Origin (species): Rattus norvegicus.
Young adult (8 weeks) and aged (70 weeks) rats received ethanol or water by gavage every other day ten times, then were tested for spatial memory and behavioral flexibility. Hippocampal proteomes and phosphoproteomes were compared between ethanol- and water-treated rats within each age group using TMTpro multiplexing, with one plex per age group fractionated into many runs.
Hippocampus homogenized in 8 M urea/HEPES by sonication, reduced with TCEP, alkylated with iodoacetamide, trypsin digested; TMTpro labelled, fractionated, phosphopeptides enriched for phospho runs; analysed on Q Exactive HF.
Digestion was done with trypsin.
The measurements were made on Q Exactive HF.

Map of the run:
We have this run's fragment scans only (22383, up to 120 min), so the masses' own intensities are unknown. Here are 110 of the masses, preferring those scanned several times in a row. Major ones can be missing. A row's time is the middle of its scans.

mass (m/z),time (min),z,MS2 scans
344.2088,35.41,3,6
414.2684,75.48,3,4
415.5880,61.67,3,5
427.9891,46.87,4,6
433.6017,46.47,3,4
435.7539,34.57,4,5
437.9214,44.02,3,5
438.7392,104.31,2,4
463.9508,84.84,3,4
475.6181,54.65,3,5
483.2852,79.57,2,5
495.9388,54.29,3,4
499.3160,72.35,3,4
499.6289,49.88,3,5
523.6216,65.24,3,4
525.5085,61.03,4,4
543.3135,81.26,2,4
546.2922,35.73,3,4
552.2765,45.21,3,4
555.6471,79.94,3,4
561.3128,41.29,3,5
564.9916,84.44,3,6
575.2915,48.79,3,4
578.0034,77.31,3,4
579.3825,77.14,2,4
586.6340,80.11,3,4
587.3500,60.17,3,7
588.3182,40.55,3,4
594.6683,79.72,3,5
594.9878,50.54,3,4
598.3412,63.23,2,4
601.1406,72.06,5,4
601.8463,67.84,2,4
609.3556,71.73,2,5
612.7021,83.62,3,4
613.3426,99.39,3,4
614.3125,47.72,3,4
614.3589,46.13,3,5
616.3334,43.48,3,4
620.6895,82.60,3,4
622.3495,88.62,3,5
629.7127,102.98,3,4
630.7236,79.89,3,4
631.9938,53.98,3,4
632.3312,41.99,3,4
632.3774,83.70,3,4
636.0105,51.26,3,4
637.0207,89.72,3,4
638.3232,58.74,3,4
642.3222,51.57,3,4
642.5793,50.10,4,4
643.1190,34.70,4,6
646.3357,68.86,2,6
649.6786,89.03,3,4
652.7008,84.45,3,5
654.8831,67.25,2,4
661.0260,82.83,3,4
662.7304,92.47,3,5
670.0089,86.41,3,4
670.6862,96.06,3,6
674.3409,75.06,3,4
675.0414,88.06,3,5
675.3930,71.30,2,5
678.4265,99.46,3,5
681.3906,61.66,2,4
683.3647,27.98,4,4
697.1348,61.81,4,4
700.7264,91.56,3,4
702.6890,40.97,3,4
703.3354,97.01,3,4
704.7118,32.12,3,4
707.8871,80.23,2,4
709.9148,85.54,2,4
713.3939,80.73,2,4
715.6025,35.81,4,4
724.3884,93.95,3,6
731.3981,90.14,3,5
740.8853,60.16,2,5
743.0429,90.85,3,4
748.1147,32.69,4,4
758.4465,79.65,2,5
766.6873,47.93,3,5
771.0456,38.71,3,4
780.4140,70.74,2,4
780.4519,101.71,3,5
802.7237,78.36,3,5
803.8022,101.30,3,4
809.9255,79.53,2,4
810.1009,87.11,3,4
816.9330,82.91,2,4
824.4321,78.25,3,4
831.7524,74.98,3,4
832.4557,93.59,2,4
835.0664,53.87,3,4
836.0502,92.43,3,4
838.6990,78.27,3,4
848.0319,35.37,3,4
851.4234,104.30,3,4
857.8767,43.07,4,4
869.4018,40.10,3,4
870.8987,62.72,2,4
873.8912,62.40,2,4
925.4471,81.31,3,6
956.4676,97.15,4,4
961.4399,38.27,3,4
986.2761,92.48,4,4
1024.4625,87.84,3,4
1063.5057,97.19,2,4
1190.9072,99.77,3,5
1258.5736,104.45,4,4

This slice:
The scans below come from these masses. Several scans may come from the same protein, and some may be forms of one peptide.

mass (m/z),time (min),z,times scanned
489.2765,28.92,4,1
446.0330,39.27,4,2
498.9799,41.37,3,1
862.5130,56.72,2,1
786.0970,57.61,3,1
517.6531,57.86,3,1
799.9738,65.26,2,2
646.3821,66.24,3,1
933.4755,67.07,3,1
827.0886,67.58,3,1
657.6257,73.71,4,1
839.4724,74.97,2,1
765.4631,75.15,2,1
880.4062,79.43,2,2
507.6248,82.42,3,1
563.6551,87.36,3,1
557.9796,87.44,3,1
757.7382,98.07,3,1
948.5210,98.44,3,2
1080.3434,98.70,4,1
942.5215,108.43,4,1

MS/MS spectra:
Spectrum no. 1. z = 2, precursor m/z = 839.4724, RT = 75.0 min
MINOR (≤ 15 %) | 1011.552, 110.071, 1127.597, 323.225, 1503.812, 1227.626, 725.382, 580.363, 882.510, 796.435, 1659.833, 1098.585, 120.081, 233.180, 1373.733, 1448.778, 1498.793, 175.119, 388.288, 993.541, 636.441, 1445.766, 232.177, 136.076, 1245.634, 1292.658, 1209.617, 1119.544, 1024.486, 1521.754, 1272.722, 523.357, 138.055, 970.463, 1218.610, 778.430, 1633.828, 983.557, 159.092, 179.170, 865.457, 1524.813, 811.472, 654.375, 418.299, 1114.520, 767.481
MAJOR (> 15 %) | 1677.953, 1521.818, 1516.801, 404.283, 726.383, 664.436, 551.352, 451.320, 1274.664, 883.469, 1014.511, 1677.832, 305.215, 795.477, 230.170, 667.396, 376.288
Best hit: [TMTpro]-VFLMSESEK[TMTpro]
ID confidence: secure, 99%
Peak identities: 120.081 imm F | 305.215 whole tag | 376.288 a1+ | 404.283 b1+ | 451.320 y1+ | 523.357 a2+ | 551.352 b2+ | 580.363 y2+ | 636.441 a3+ | 664.436 b3+ | 667.396 y3+ | 767.481 a4+ | 778.430 y4-H2O+ | 795.477 b4+ | 796.435 y4+ | 865.457 y5-H2O+ | 882.510 b5+ | 883.469 y5+ | 983.557 a6+ | 993.541 b6-H2O+ | 1011.552 b6+ | 1014.511 y6+ | 1098.585 b7+ | 1127.597 y7+ | 1209.617 b8-H2O+ | 1227.626 b8+ | 1274.664 y8+

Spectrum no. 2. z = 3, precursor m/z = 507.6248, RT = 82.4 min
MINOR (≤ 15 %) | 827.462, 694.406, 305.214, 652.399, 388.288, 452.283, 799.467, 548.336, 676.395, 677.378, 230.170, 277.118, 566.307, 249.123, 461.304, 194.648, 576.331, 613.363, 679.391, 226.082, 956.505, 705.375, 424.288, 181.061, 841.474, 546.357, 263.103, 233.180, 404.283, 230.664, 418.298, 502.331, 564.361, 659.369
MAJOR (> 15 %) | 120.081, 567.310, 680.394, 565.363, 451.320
Best hit: [TMTpro]-FDLFENK[TMTpro]
ID confidence: secure, 99%
Peak identities: 120.081 imm F | 249.123 int. FE-CO | 277.118 int. FE | 305.214 whole tag | 424.288 a1+ | 451.320 y1+ | 452.283 b1+ | 548.336 y2-NH3+ | 565.363 y2+ | 567.310 b2+ | 652.399 a3+ | 676.395 y3-H2O+ | 677.378 y3-NH3+ | 680.394 b3+ | 694.406 y3+ | 799.467 a4+ | 827.462 b4+ | 841.474 y4+ | 956.505 b5+

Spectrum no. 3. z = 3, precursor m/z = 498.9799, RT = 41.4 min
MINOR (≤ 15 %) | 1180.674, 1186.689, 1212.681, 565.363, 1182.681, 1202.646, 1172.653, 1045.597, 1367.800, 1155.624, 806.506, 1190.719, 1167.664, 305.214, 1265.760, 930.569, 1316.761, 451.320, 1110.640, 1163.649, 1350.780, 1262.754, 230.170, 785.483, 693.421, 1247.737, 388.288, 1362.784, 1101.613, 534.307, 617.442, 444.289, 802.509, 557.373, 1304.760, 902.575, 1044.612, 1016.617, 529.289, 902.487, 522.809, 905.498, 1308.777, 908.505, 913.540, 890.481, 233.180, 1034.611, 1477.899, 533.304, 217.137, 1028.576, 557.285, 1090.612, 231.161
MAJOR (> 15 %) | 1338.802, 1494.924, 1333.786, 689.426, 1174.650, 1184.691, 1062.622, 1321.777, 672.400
Best hit: [TMTpro]-RLDIQNK[TMTpro]
ID confidence: secure, 99%
Peak identities: 231.161 b1++ | 305.214 whole tag | 451.320 y1+ | 522.809 b6++ | 557.373 b2-NH3+ | 565.363 y2+ | 672.400 b3-NH3+ | 689.426 b3+ | 693.421 y3+ | 785.483 b4-NH3+ | 802.509 b4+ | 806.506 y4+ | 902.575 a5+ | 913.540 b5-NH3+ | 930.569 b5+ | 1016.617 a6+ | 1034.611 y6+ | 1044.612 b6+ | 1494.924 prec+

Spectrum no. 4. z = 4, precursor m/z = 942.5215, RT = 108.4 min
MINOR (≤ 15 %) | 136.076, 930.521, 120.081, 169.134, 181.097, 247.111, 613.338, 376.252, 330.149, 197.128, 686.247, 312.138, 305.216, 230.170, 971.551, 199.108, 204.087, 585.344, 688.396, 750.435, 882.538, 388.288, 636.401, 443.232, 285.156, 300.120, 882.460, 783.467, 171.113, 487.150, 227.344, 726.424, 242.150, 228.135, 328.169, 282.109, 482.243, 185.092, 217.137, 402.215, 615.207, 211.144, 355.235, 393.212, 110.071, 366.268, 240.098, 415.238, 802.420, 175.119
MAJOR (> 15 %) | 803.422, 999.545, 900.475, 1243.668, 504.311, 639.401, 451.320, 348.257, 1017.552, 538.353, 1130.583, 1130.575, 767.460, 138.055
Best hit: [TMTpro]-AQPSDPVMLPTMIGLLAEAGVQLLSYQTSK[TMTpro]
ID confidence: probable, 90%
Peak identities: 136.076 imm Y | 169.134 int. PV-CO | 171.113 int. IG | 181.097 int. PT-H2O | 185.092 int. PS | 197.128 int. PV | 199.108 int. PT | 211.144 int. LP | 228.135 int. VQ | 242.150 int. QL | 282.109 int. PSD-H2O | 285.156 int. GVQ | 300.120 int. PSD | 305.216 whole tag | 312.138 int. PTM-H2O | 328.169 int. PVM | 330.149 int. PTM | 348.257 a1+ | 355.235 int. QLL | 376.252 b1+ | 415.238 int. MIGL | 443.232 int. MLPT | 451.320 y1+ | 504.311 b2+ | 538.353 y2+ | 613.338 int. PTMIGL | 639.401 y3+ | 688.396 b4+ | 750.435 y4-NH3+ | 767.460 y4+ | 803.422 b5+ | 882.460 b6-H2O+ | 900.475 b6+ | 930.521 y5+ | 971.551 a7+ | 999.545 b7+ | 1017.552 y6+ | 1130.583 b8+ | 1243.668 b9+

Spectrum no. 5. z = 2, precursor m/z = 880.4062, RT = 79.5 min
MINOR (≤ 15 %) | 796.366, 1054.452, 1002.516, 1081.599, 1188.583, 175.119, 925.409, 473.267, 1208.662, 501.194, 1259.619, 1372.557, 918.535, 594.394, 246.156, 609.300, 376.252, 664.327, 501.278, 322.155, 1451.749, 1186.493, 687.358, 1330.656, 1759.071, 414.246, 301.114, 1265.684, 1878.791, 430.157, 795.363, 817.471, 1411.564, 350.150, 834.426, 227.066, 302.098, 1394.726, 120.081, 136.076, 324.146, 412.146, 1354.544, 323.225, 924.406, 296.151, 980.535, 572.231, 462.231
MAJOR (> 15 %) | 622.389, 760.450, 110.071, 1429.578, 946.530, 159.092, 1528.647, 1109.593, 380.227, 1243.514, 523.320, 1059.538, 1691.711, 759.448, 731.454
Best hit: [Acetyl]-SDGQAAEGPAFWSPAAR
ID confidence: secure, 99%
Peak identities: 120.081 imm F | 159.092 imm W | 175.119 y1+ | 227.066 b2-H2O+ | 246.156 y2+ | 302.098 b3+ | 412.146 b4-H2O+ | 414.246 y4+ | 430.157 b4+ | 501.194 b5+ | 501.278 y5+ | 572.231 b6+ | 687.358 y6+ | 834.426 y7+ | 1002.516 y9+ | 1059.538 y10+ | 1188.583 y11+ | 1259.619 y12+ | 1330.656 y13+

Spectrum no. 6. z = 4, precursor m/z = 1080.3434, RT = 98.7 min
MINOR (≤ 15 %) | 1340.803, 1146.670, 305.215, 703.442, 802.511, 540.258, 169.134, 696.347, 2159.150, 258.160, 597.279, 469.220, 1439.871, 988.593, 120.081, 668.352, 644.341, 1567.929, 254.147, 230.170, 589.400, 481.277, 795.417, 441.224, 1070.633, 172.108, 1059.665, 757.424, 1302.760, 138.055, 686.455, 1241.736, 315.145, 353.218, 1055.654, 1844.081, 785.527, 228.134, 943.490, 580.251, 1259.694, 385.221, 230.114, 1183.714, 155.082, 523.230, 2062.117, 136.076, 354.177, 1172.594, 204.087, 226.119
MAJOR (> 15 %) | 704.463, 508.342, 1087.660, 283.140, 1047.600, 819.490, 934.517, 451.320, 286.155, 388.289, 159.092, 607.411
Best hit: VWVNGVK[TMTpro]PGVVQYLGETQFAPGQWAGVVLDDPVGK[TMTpro]
ID confidence: secure, 98%
Peak identities: 120.081 imm F | 136.076 imm Y | 155.082 int. PG | 159.092 imm W | 226.119 int. APG | 228.134 int. VQ | 230.114 int. TQ | 258.160 a2+ | 283.140 int. PGQ | 286.155 b2+ | 305.215 whole tag | 315.145 int. QW | 353.218 int. PGVV | 354.177 int. APGQ | 385.221 b3+ | 451.320 y1+ | 469.220 int. PGQW | 481.277 int. PGVVQ | 508.342 y2+ | 540.258 int. PGQWA | 589.400 y3-H2O+ | 597.279 int. PGQWAG | 607.411 y3+ | 644.341 int. PGVVQY | 686.455 y4-H2O+ | 703.442 int. NGVK[TMTpro] | 704.463 y4+ | 819.490 y5+ | 934.517 y6+ | 1047.600 y7+ | 1059.665 a7+ | 1070.633 b7-NH3+ | 1087.660 b7+ | 1146.670 y8+ | 1241.736 b9+ | 1302.760 y10+ | 1340.803 b10+ | 1439.871 b11+ | 1567.929 b12+ | 1844.081 b14+

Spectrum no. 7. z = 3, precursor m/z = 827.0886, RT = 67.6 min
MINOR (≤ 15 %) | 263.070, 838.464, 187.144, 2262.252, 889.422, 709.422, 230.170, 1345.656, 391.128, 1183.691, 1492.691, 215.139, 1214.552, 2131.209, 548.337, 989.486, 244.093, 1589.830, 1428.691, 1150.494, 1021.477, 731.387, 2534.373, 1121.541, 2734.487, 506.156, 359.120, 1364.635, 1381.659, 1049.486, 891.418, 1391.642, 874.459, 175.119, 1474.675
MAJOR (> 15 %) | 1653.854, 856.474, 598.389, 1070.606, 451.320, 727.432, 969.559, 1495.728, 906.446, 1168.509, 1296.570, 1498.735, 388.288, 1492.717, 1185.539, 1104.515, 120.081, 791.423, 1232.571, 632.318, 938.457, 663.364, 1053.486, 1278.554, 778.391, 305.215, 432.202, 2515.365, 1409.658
Best hit: M[Oxidation]DQDK[TMTpro]DDQITLEEFK[TMTpro]
ID confidence: secure, 99%
Peak identities: 120.081 imm F | 187.144 int. IT-CO | 215.139 int. IT | 244.093 int. DQ | 263.070 b2+ | 305.215 whole tag | 359.120 int. DQD | 391.128 b3+ | 451.320 y1+ | 506.156 b4+ | 548.337 int. DK[TMTpro] | 598.389 y2+ | 663.364 int. DK[TMTpro]D | 709.422 y3-H2O+ | 727.432 y3+ | 778.391 int. DK[TMTpro]DD | 791.423 int. DQDK[TMTpro] | 838.464 y4-H2O+ | 856.474 y4+ | 874.459 b5-CH4SO+ | 938.457 b5+ | 969.559 y5+ | 989.486 b6-CH4SO+ | 1053.486 b6+ | 1070.606 y6+ | 1104.515 b7-CH4SO+ | 1150.494 b7-H2O+ | 1168.509 b7+ | 1183.691 y7+ | 1232.571 b8-CH4SO+ | 1278.554 b8-H2O+ | 1296.570 b8+ | 1345.656 b9-CH4SO+ | 1381.659 a9+ | 1391.642 b9-H2O+ | 1409.658 b9+ | 1492.691 b10-H2O+

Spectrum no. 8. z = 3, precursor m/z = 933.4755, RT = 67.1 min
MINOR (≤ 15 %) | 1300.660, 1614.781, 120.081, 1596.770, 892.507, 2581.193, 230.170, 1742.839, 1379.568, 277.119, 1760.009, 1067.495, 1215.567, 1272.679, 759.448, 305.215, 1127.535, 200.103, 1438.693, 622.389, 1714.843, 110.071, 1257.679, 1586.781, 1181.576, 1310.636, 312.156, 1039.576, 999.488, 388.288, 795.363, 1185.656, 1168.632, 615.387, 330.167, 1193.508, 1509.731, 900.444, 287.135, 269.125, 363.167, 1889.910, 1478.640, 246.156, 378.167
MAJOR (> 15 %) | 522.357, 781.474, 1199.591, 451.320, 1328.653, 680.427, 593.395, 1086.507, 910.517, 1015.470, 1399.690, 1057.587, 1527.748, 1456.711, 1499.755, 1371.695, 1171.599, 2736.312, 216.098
Best hit: LSELDDRADALQAGASQFETSAAK[TMTpro]
ID confidence: secure, 99%
Peak identities: 120.081 imm F | 200.103 int. QA | 216.098 int. SQ | 269.125 int. ASQ-H2O | 277.119 int. FE | 287.135 int. ASQ | 305.215 whole tag | 312.156 b3-H2O+ | 330.167 b3+ | 363.167 int. SQF | 378.167 int. FET | 451.320 y1+ | 522.357 y2+ | 593.395 y3+ | 680.427 y4+ | 781.474 y5+ | 892.507 y6-H2O+ | 900.444 b8+ | 910.517 y6+ | 1015.470 b9+ | 1039.576 y7-H2O+ | 1057.587 y7+ | 1086.507 b10+ | 1171.599 a11+ | 1181.576 b11-H2O+ | 1199.591 b11+ | 1272.679 y9+ | 1438.693 b14-NH3+ | 1509.731 b15-NH3+

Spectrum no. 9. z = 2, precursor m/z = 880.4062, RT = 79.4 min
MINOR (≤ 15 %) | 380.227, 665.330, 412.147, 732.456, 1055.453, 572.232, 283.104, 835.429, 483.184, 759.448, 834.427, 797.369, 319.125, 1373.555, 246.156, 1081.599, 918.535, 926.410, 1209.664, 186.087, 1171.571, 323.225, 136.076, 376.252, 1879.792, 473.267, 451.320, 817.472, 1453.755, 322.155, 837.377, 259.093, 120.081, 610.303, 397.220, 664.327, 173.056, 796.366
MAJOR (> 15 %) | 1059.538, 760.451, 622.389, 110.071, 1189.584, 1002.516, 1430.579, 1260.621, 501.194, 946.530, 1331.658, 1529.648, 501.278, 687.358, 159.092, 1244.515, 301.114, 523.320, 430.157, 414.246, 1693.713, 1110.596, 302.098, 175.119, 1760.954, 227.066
Same precursor as scan 5 and at about the same time. Recurring here: that scan's y1+, y2+, y4+, y5+, y6+, y7+, y9+ and y10+.
Best hit: [Acetyl]-SDGQAAEGPAFWSPAAR
ID confidence: secure, 99%
Peak identities: 120.081 imm F | 159.092 imm W | 175.119 y1+ | 227.066 b2-H2O+ | 246.156 y2+ | 301.114 int. DGQ | 302.098 b3+ | 397.220 y4-NH3+ | 412.147 b4-H2O+ | 414.246 y4+ | 430.157 b4+ | 483.184 b5-H2O+ | 501.194 b5+ | 501.278 y5+ | 572.232 b6+ | 687.358 y6+ | 834.427 y7+ | 1002.516 y9+ | 1055.453 b11-H2O+ | 1059.538 y10+

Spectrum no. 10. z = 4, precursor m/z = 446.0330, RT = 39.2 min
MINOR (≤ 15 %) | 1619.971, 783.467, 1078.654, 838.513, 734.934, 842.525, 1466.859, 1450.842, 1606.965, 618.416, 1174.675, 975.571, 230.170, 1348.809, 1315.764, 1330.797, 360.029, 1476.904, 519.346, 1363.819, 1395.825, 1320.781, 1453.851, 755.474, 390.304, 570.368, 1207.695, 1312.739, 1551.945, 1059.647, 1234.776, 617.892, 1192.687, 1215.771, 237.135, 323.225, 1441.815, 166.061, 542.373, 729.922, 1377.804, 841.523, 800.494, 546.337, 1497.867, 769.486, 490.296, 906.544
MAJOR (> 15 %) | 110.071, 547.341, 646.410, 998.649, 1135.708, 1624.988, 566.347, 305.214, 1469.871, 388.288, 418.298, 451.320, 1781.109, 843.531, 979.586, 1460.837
Best hit: [TMTpro]-LEVHK[TMTpro]DK[TMTpro]
ID confidence: secure, 99%
Peak identities: 110.071 imm H | 237.135 int. VH | 305.214 whole tag | 390.304 a1+ | 418.298 b1+ | 451.320 y1+ | 519.346 a2+ | 542.373 int. HK[TMTpro]-CO | 547.341 b2+ | 566.347 y2+ | 570.368 int. HK[TMTpro] | 617.892 y5++ | 618.416 a3+ | 646.410 b3+ | 755.474 a4+ | 783.467 b4+ | 998.649 y3+ | 1135.708 y4+ | 1215.771 b5+ | 1234.776 y5+ | 1330.797 b6+ | 1363.819 y6+ | 1781.109 prec+

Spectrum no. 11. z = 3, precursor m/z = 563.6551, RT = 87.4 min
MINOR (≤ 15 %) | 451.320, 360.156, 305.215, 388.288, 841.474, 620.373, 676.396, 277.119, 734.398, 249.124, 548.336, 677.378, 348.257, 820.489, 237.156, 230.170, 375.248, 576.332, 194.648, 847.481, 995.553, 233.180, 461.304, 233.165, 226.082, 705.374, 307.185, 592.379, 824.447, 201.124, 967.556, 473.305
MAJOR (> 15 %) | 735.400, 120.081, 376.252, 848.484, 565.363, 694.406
Relative to scan 2, the neutral mass is about 168.09 Da heavier. Recurring here: scan 2's y1+, y2+, y3+ and y4+. Shifted by that mass: that scan's b1+ to 620.373 (b3+ here), b2+ to 735.400 (b4+ here), b3+ to 848.484 (b5+ here), b4+ to 995.553 (b6+ here).
Best hit: [TMTpro]-APFDLFENK[TMTpro]
ID confidence: secure, 99%
Peak identities: 120.081 imm F | 249.124 int. FE-CO | 277.119 int. FE | 305.215 whole tag | 348.257 a1+ | 360.156 int. PFD | 376.252 b1+ | 451.320 y1+ | 473.305 b2+ | 548.336 y2-NH3+ | 565.363 y2+ | 592.379 a3+ | 620.373 b3+ | 676.396 y3-H2O+ | 677.378 y3-NH3+ | 694.406 y3+ | 735.400 b4+ | 820.489 a5+ | 824.447 y4-NH3+ | 841.474 y4+ | 848.484 b5+ | 967.556 a6+ | 995.553 b6+

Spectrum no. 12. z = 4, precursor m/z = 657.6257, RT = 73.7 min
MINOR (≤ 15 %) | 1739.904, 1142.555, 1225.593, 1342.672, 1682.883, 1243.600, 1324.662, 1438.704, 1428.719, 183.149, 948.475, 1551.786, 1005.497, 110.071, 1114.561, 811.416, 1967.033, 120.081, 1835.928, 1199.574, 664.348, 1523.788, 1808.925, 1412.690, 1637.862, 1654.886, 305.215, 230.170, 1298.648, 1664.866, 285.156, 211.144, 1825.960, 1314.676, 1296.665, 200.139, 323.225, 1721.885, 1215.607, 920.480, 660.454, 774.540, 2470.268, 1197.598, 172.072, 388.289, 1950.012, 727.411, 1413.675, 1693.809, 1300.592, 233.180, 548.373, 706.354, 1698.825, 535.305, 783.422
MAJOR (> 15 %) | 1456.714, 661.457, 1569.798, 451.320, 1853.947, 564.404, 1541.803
Best hit: [TMTpro]-TEEFHGHTVNLLGNLPLK[TMTpro]
ID confidence: secure, 99%
Peak identities: 110.071 imm H | 120.081 imm F | 172.072 int. GN | 183.149 int. LP-CO | 211.144 int. LP | 285.156 int. LGN | 305.215 whole tag | 451.320 y1+ | 535.305 b2+ | 564.404 y2+ | 661.457 y3+ | 664.348 b3+ | 774.540 y4+ | 783.422 a4+ | 811.416 b4+ | 920.480 a5+ | 948.475 b5+ | 1005.497 b6+ | 1114.561 a7+ | 1142.555 b7+ | 1215.607 a8+ | 1225.593 b8-H2O+ | 1243.600 b8+ | 1314.676 a9+ | 1324.662 b9-H2O+ | 1342.672 b9+ | 1428.719 a10+ | 1438.704 b10-H2O+ | 1456.714 b10+ | 1541.803 a11+ | 1551.786 b11-H2O+ | 1569.798 b11+ | 1654.886 a12+ | 1664.866 b12-H2O+ | 1682.883 b12+ | 1721.885 b13-H2O+ | 1739.904 b13+ | 1825.960 a14+ | 1835.928 b14-H2O+ | 1853.947 b14+ | 1950.012 b15-NH3+ | 1967.033 b15+

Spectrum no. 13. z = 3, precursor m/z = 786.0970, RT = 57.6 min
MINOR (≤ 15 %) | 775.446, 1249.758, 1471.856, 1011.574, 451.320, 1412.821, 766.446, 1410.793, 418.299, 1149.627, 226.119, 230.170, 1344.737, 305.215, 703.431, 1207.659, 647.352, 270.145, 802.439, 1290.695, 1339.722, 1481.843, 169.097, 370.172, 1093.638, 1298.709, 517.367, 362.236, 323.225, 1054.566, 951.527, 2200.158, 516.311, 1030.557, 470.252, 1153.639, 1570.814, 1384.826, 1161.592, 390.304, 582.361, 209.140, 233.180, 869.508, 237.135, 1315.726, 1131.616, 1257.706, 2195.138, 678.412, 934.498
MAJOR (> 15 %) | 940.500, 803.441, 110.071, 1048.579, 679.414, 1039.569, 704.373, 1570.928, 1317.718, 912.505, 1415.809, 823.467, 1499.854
Best hit: [TMTpro]-GPGMGVHVPATPQGSPMK[TMTpro]
ID confidence: secure, 99%
Peak identities: 110.071 imm H | 169.097 int. PA | 209.140 int. VH-CO | 226.119 int. PQ | 237.135 int. VH | 270.145 int. PAT | 305.215 whole tag | 362.236 b1+ | 370.172 int. PQGS | 451.320 y1+ | 516.311 b3+ | 582.361 y2+ | 647.352 b4+ | 679.414 y3+ | 704.373 b5+ | 766.446 y4+ | 775.446 a6+ | 803.441 b6+ | 823.467 y5+ | 912.505 a7+ | 934.498 y6-NH3+ | 940.500 b7+ | 951.527 y6+ | 1011.574 a8+ | 1039.569 b8+ | 1048.579 y7+ | 1131.616 y8-H2O+ | 1149.627 y8+ | 1207.659 b10+ | 1290.695 b11-H2O+ | 1317.718 y10+

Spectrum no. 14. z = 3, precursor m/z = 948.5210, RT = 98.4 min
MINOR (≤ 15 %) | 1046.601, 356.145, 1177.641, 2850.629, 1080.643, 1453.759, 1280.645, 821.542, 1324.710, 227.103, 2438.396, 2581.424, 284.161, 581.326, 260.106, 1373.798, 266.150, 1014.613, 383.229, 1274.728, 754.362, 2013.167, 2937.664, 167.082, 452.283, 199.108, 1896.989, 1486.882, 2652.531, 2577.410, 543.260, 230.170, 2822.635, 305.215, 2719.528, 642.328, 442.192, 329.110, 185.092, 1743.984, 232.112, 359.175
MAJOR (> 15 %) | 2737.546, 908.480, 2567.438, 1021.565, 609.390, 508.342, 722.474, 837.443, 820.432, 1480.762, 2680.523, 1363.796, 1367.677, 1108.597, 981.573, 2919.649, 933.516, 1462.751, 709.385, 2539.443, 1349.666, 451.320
Best hit: [TMTpro]-FEQQALSGDSLPSVVC[Carbamidomethyl]VITGK[TMTpro]
ID confidence: secure, 99%
Peak identities: 167.082 int. PS-H2O | 185.092 int. PS | 232.112 int. VC[Carbamidomethyl]-CO | 260.106 int. VC[Carbamidomethyl] | 266.150 int. PSV-H2O | 284.161 int. PSV | 305.215 whole tag | 359.175 int. VVC[Carbamidomethyl] | 383.229 int. PSVV | 451.320 y1+ | 452.283 b1+ | 508.342 y2+ | 543.260 int. PSVVC[Carbamidomethyl] | 581.326 b2+ | 609.390 y3+ | 642.328 int. PSVVC[Carbamidomethyl]V | 709.385 b3+ | 722.474 y4+ | 821.542 y5+ | 837.443 b4+ | 908.480 b5+ | 981.573 y6+ | 1021.565 b6+ | 1080.643 y7+ | 1108.597 b7+ | 1280.645 b9+ | 1349.666 b10-H2O+ | 1363.796 y10+ | 1367.677 b10+ | 1462.751 b11-H2O+ | 1480.762 b11+

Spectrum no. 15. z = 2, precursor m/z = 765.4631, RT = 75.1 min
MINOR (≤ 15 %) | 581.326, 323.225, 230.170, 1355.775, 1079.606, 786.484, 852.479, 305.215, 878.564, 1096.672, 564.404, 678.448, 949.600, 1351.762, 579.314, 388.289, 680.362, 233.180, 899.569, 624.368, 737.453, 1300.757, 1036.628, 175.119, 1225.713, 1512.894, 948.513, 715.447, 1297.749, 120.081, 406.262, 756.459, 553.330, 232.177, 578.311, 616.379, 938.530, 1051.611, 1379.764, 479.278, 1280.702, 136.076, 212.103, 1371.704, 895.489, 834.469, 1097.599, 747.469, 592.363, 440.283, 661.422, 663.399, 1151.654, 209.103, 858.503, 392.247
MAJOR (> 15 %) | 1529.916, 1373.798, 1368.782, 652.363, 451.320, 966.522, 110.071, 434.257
Best hit: [TMTpro]-EFALSNLK[TMTpro]
ID confidence: secure, 99%
Peak identities: 120.081 imm F | 305.215 whole tag | 406.262 a1+ | 434.257 b1+ | 451.320 y1+ | 553.330 a2+ | 564.404 y2+ | 581.326 b2+ | 624.368 a3+ | 652.363 b3+ | 661.422 y3-NH3+ | 678.448 y3+ | 747.469 y4-H2O+ | 756.459 prec-H2O++ | 834.469 b5-H2O+ | 852.479 b5+ | 878.564 y5+ | 938.530 a6+ | 948.513 b6-H2O+ | 949.600 y6+ | 966.522 b6+ | 1051.611 a7+ | 1079.606 b7+ | 1096.672 y7+ | 1529.916 prec+

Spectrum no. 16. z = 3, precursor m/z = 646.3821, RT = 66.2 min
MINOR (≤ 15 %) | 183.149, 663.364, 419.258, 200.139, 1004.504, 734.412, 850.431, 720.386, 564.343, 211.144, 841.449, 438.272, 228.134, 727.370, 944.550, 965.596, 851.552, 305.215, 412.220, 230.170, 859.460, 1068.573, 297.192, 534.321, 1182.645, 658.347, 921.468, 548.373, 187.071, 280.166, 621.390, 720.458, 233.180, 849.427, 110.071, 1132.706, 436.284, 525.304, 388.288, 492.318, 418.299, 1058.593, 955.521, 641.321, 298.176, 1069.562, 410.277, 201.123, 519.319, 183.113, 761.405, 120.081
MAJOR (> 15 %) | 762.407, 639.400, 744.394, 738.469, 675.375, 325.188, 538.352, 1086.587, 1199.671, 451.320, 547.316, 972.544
Best hit: [TMTpro]-NQQSPINIVTSK[TMTpro]
ID confidence: secure, 99%
Peak identities: 183.113 int. VT-H2O | 183.149 int. PI-CO | 200.139 int. IN-CO | 201.123 int. VT | 211.144 int. PI | 228.134 int. IN | 280.166 int. SPI-H2O | 298.176 int. SPI | 305.215 whole tag | 325.188 int. PIN | 412.220 int. SPIN | 419.258 b1+ | 438.272 int. PINI | 451.320 y1+ | 519.319 a2+ | 538.352 y2+ | 547.316 b2+ | 621.390 y3-H2O+ | 639.400 y3+ | 658.347 b3-NH3+ | 675.375 b3+ | 720.458 y4-H2O+ | 734.412 a4+ | 738.469 y4+ | 744.394 b4-H2O+ | 762.407 b4+ | 841.449 b5-H2O+ | 851.552 y5+ | 859.460 b5+ | 944.550 a6+ | 955.521 b6-NH3+ | 965.596 y6+ | 972.544 b6+ | 1058.593 a7+ | 1068.573 b7-H2O+ | 1069.562 b7-NH3+ | 1086.587 b7+ | 1182.645 b8-NH3+ | 1199.671 b8+

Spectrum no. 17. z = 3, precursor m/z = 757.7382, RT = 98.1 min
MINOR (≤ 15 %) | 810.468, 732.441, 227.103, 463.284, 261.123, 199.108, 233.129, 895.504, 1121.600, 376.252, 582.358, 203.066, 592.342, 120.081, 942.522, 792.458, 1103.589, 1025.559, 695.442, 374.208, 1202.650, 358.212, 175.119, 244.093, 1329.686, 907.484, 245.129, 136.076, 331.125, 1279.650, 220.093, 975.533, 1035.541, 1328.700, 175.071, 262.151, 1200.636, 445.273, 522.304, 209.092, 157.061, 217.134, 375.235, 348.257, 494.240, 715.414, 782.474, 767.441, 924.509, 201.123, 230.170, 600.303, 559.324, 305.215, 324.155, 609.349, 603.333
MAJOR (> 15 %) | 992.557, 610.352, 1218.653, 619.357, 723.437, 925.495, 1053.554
Best hit: [TMTpro]-ASFLSDQPEPYLPFLSR
ID confidence: secure, 99%
Peak identities: 120.081 imm F | 136.076 imm Y | 175.071 int. SD-CO | 175.119 y1+ | 199.108 int. PE-CO | 201.123 int. LS | 203.066 int. SD | 209.092 int. PE-H2O | 217.134 int. PF-CO | 227.103 int. PE | 233.129 int. PY-CO | 244.093 int. DQ | 245.129 int. PF | 261.123 int. PY | 262.151 y2+ | 305.215 whole tag | 324.155 int. PEP | 331.125 int. SDQ | 348.257 a1+ | 358.212 y3-NH3+ | 374.208 int. PYL | 375.235 y3+ | 376.252 b1+ | 445.273 b2-H2O+ | 463.284 b2+ | 522.304 y4+ | 582.358 a3+ | 592.342 b3-H2O+ | 600.303 int. PEPYL | 610.352 b3+ | 619.357 y5+ | 695.442 a4+ | 715.414 y6-NH3+ | 723.437 b4+ | 732.441 y6+ | 782.474 a5+ | 792.458 b5-H2O+ | 810.468 b5+ | 895.504 y7+ | 907.484 b6-H2O+ | 925.495 b6+ | 975.533 y8-NH3+ | 992.557 y8+ | 1025.559 a7+ | 1035.541 b7-H2O+ | 1053.554 b7+ | 1103.589 y9-H2O+ | 1121.600 y9+ | 1200.636 y10-H2O+ | 1218.653 y10+ | 1279.650 b9+ | 1328.700 y11-H2O+ | 1329.686 y11-NH3+

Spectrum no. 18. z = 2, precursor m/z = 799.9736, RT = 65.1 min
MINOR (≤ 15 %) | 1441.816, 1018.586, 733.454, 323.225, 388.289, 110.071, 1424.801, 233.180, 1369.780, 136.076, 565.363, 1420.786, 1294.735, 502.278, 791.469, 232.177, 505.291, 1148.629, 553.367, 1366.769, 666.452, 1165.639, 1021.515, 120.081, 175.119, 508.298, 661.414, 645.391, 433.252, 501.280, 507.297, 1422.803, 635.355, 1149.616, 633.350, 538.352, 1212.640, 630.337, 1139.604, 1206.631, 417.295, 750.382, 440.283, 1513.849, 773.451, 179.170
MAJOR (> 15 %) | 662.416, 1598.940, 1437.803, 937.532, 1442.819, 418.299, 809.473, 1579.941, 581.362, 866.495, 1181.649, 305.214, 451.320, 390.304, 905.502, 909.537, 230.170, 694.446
Best hit: [TMTpro]-IYLDGAPNK[TMTpro]
ID confidence: secure, 99%
Peak identities: 136.076 imm Y | 305.214 whole tag | 390.304 a1+ | 418.299 b1+ | 451.320 y1+ | 501.280 y7-NH3++ | 553.367 a2+ | 565.363 y2+ | 581.362 b2+ | 645.391 y3-NH3+ | 662.416 y3+ | 666.452 a3+ | 694.446 b3+ | 733.454 y4+ | 773.451 y5-NH3+ | 809.473 b4+ | 866.495 b5+ | 905.502 y6+ | 909.537 a6+ | 937.532 b6+ | 1018.586 y7+ | 1148.629 b8+ | 1181.649 y8+ | 1598.940 prec+

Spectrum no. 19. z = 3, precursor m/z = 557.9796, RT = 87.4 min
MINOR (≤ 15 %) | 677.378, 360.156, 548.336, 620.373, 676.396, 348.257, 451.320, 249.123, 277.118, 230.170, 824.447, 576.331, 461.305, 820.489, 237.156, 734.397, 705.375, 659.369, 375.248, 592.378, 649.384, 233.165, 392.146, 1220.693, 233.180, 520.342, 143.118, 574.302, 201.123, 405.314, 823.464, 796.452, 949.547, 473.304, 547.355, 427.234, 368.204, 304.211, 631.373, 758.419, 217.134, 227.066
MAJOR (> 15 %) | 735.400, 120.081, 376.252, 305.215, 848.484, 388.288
Against scan 11, this peptide measures about 17.03 Da lighter. The peaks in common include scan 11's b1+, b2+, b3+, b4+, b5+ and y1+. Shifted by that mass: scan 11's y2+ to 548.336, y3+ to 677.378, y4+ to 824.447.
Best hit: [TMTpro]-APFDLFEN[Ammonia-loss]K[TMTpro]
ID confidence: favoured, 75%
Peak identities: 120.081 imm F | 227.066 int. EN[Ammonia-loss] | 249.123 int. FE-CO | 277.118 int. FE | 305.215 whole tag | 348.257 a1+ | 360.156 int. PFD | 376.252 b1+ | 451.320 y1+ | 473.304 b2+ | 548.336 y2+ | 592.378 a3+ | 620.373 b3+ | 659.369 y3-H2O+ | 677.378 y3+ | 735.400 b4+ | 820.489 a5+ | 824.447 y4+ | 848.484 b5+

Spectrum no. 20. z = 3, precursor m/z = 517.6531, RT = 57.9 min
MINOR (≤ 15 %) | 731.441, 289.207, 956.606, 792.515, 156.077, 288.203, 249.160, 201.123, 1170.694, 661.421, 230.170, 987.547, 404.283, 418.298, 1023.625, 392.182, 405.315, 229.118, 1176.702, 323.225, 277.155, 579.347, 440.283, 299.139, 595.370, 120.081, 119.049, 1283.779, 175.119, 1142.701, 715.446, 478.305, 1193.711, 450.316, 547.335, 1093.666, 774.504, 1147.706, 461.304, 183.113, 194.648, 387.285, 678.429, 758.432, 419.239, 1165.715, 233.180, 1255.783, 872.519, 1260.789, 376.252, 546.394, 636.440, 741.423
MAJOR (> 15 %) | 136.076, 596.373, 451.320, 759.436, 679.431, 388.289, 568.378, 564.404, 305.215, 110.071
Best hit: K[TMTpro]YYLDLK[TMTpro]
ID confidence: favoured, 80%
Peak identities: 136.076 imm Y | 201.123 int. LD-CO | 229.118 int. LD | 249.160 int. YL-CO | 277.155 int. YL | 305.215 whole tag | 392.182 int. YLD | 405.315 a1+ | 451.320 y1+ | 546.394 y2-H2O+ | 564.404 y2+ | 568.378 a2+ | 579.347 b2-NH3+ | 596.373 b2+ | 661.421 y3-H2O+ | 679.431 y3+ | 731.441 a3+ | 741.423 b3-H2O+ | 759.436 b3+ | 774.504 y4-H2O+ | 792.515 y4+ | 872.519 b4+ | 987.547 b5+

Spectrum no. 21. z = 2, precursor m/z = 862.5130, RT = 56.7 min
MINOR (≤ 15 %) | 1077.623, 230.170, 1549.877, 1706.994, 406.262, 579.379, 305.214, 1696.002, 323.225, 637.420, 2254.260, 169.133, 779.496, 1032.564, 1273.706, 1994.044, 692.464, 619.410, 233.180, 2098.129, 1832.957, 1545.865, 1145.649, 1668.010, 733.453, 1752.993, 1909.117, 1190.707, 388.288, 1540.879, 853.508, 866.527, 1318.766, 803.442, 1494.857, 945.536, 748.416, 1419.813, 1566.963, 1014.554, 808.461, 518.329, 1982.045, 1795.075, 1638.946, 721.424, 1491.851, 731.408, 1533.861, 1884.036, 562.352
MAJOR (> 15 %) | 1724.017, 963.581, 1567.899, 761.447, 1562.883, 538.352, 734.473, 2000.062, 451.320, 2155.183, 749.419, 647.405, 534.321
Best hit: [TMTpro]-TQLNPSSLQK[TMTpro]
ID confidence: secure, 99%
Peak identities: 305.214 whole tag | 406.262 b1+ | 451.320 y1+ | 534.321 b2+ | 562.352 y2-NH3+ | 579.379 y2+ | 619.410 a3+ | 647.405 b3+ | 692.464 y3+ | 733.453 a4+ | 761.447 b4+ | 779.496 y4+ | 853.508 prec-H2O++ | 866.527 y5+ | 945.536 b6+ | 963.581 y6+ | 1014.554 b7-H2O+ | 1032.564 b7+ | 1077.623 y7+ | 1145.649 b8+ | 1190.707 y8+ | 1273.706 b9+ | 1318.766 y9+ | 1724.017 prec+

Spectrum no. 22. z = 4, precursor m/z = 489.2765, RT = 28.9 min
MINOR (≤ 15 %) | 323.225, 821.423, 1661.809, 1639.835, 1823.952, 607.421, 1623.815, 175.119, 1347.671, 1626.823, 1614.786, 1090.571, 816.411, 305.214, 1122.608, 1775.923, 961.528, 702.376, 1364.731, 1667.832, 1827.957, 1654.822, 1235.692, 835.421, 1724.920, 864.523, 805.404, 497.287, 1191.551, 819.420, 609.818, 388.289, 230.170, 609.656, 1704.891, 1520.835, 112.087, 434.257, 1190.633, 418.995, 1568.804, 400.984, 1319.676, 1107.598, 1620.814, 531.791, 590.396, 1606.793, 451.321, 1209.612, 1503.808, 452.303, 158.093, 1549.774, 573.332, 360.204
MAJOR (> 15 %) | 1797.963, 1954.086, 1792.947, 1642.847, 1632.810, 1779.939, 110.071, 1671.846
Best hit: [TMTpro]-ERELEEQEK[TMTpro]R
ID confidence: secure, 99%
Peak identities: 112.087 imm R-NH3 | 158.093 y1-NH3+ | 175.119 y1+ | 305.214 whole tag | 360.204 b3++ | 434.257 b1+ | 497.287 y5++ | 573.332 b2-NH3+ | 590.396 y2-NH3+ | 607.421 y2+ | 609.818 b7++ | 702.376 b3-NH3+ | 864.523 y4+ | 961.528 b5+ | 1090.571 b6+ | 1122.608 y6+ | 1235.692 y7+ | 1319.676 a8+ | 1347.671 b8+ | 1364.731 y8+ | 1503.808 y9-NH3+ | 1520.835 y9+ | 1954.086 prec+

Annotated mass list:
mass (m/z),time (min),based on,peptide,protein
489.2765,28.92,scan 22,[TMTpro]-ERELEEQEK[TMTpro]R,Usp47
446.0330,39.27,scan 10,[TMTpro]-LEVHK[TMTpro]DK[TMTpro],Usp47
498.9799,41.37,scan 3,[TMTpro]-RLDIQNK[TMTpro],Purb
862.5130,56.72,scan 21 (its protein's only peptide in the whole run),[TMTpro]-TQLNPSSLQK[TMTpro],Mark4 (rests on one peptide)
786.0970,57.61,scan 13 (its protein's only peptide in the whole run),[TMTpro]-GPGMGVHVPATPQGSPMK[TMTpro],Tbcel (rests on one peptide)
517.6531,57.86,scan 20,K[TMTpro]YYLDLK[TMTpro] (uncertain),"Purb, if the peptide is right"
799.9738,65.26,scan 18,[TMTpro]-IYLDGAPNK[TMTpro],Usp47
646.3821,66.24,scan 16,[TMTpro]-NQQSPINIVTSK[TMTpro],Ca4
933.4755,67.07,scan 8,LSELDDRADALQAGASQFETSAAK[TMTpro],Vamp2 (or a close relative)
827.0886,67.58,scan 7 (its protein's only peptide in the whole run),M[Oxidation]DQDK[TMTpro]DDQITLEEFK[TMTpro],Hpcal4 (rests on one peptide)
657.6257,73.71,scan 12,[TMTpro]-TEEFHGHTVNLLGNLPLK[TMTpro],Ric8a
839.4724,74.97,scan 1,[TMTpro]-VFLMSESEK[TMTpro],Ddx23
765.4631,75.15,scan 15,[TMTpro]-EFALSNLK[TMTpro],Ddx23
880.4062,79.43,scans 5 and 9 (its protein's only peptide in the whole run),[Acetyl]-SDGQAAEGPAFWSPAAR,Tmed8 (rests on one peptide)
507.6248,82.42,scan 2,[TMTpro]-FDLFENK[TMTpro],Hsp90ab1
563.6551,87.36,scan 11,[TMTpro]-APFDLFENK[TMTpro],Hsp90ab1
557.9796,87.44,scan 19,[TMTpro]-APFDLFEN[Ammonia-loss]K[TMTpro] (uncertain),"Hsp90ab1, if the peptide is right"
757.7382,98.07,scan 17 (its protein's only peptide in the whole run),[TMTpro]-ASFLSDQPEPYLPFLSR,Dennd5a (rests on one peptide)
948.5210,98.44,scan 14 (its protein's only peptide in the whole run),[TMTpro]-FEQQALSGDSLPSVVC[Carbamidomethyl]VITGK[TMTpro],Alg1 (rests on one peptide)
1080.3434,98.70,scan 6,VWVNGVK[TMTpro]PGVVQYLGETQFAPGQWAGVVLDDPVGK[TMTpro],Clip2
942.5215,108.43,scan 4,[TMTpro]-AQPSDPVMLPTMIGLLAEAGVQLLSYQTSK[TMTpro],Phgdh

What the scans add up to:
- Scans 1 and 15: 2 peptides of Probable ATP-dependent RNA helicase DDX23 (Ddx23, A6KC96). These scans cover residues 642-650 and 703-710 of its 819 residues.
- Scans 2 and 11: 2 peptides of Heat shock protein HSP 90-beta (Hsp90ab1, P34058). These scans cover residues 339-347 of its 724 residues. Scan 19 may belong here too.
- Scans 10, 18 and 22: 3 peptides of Ubiquitin carboxyl-terminal hydrolase 47 (Usp47, A0A8I6A571). These scans cover residues 609-618, 646-652 and 1382-1390 of its 1395 residues.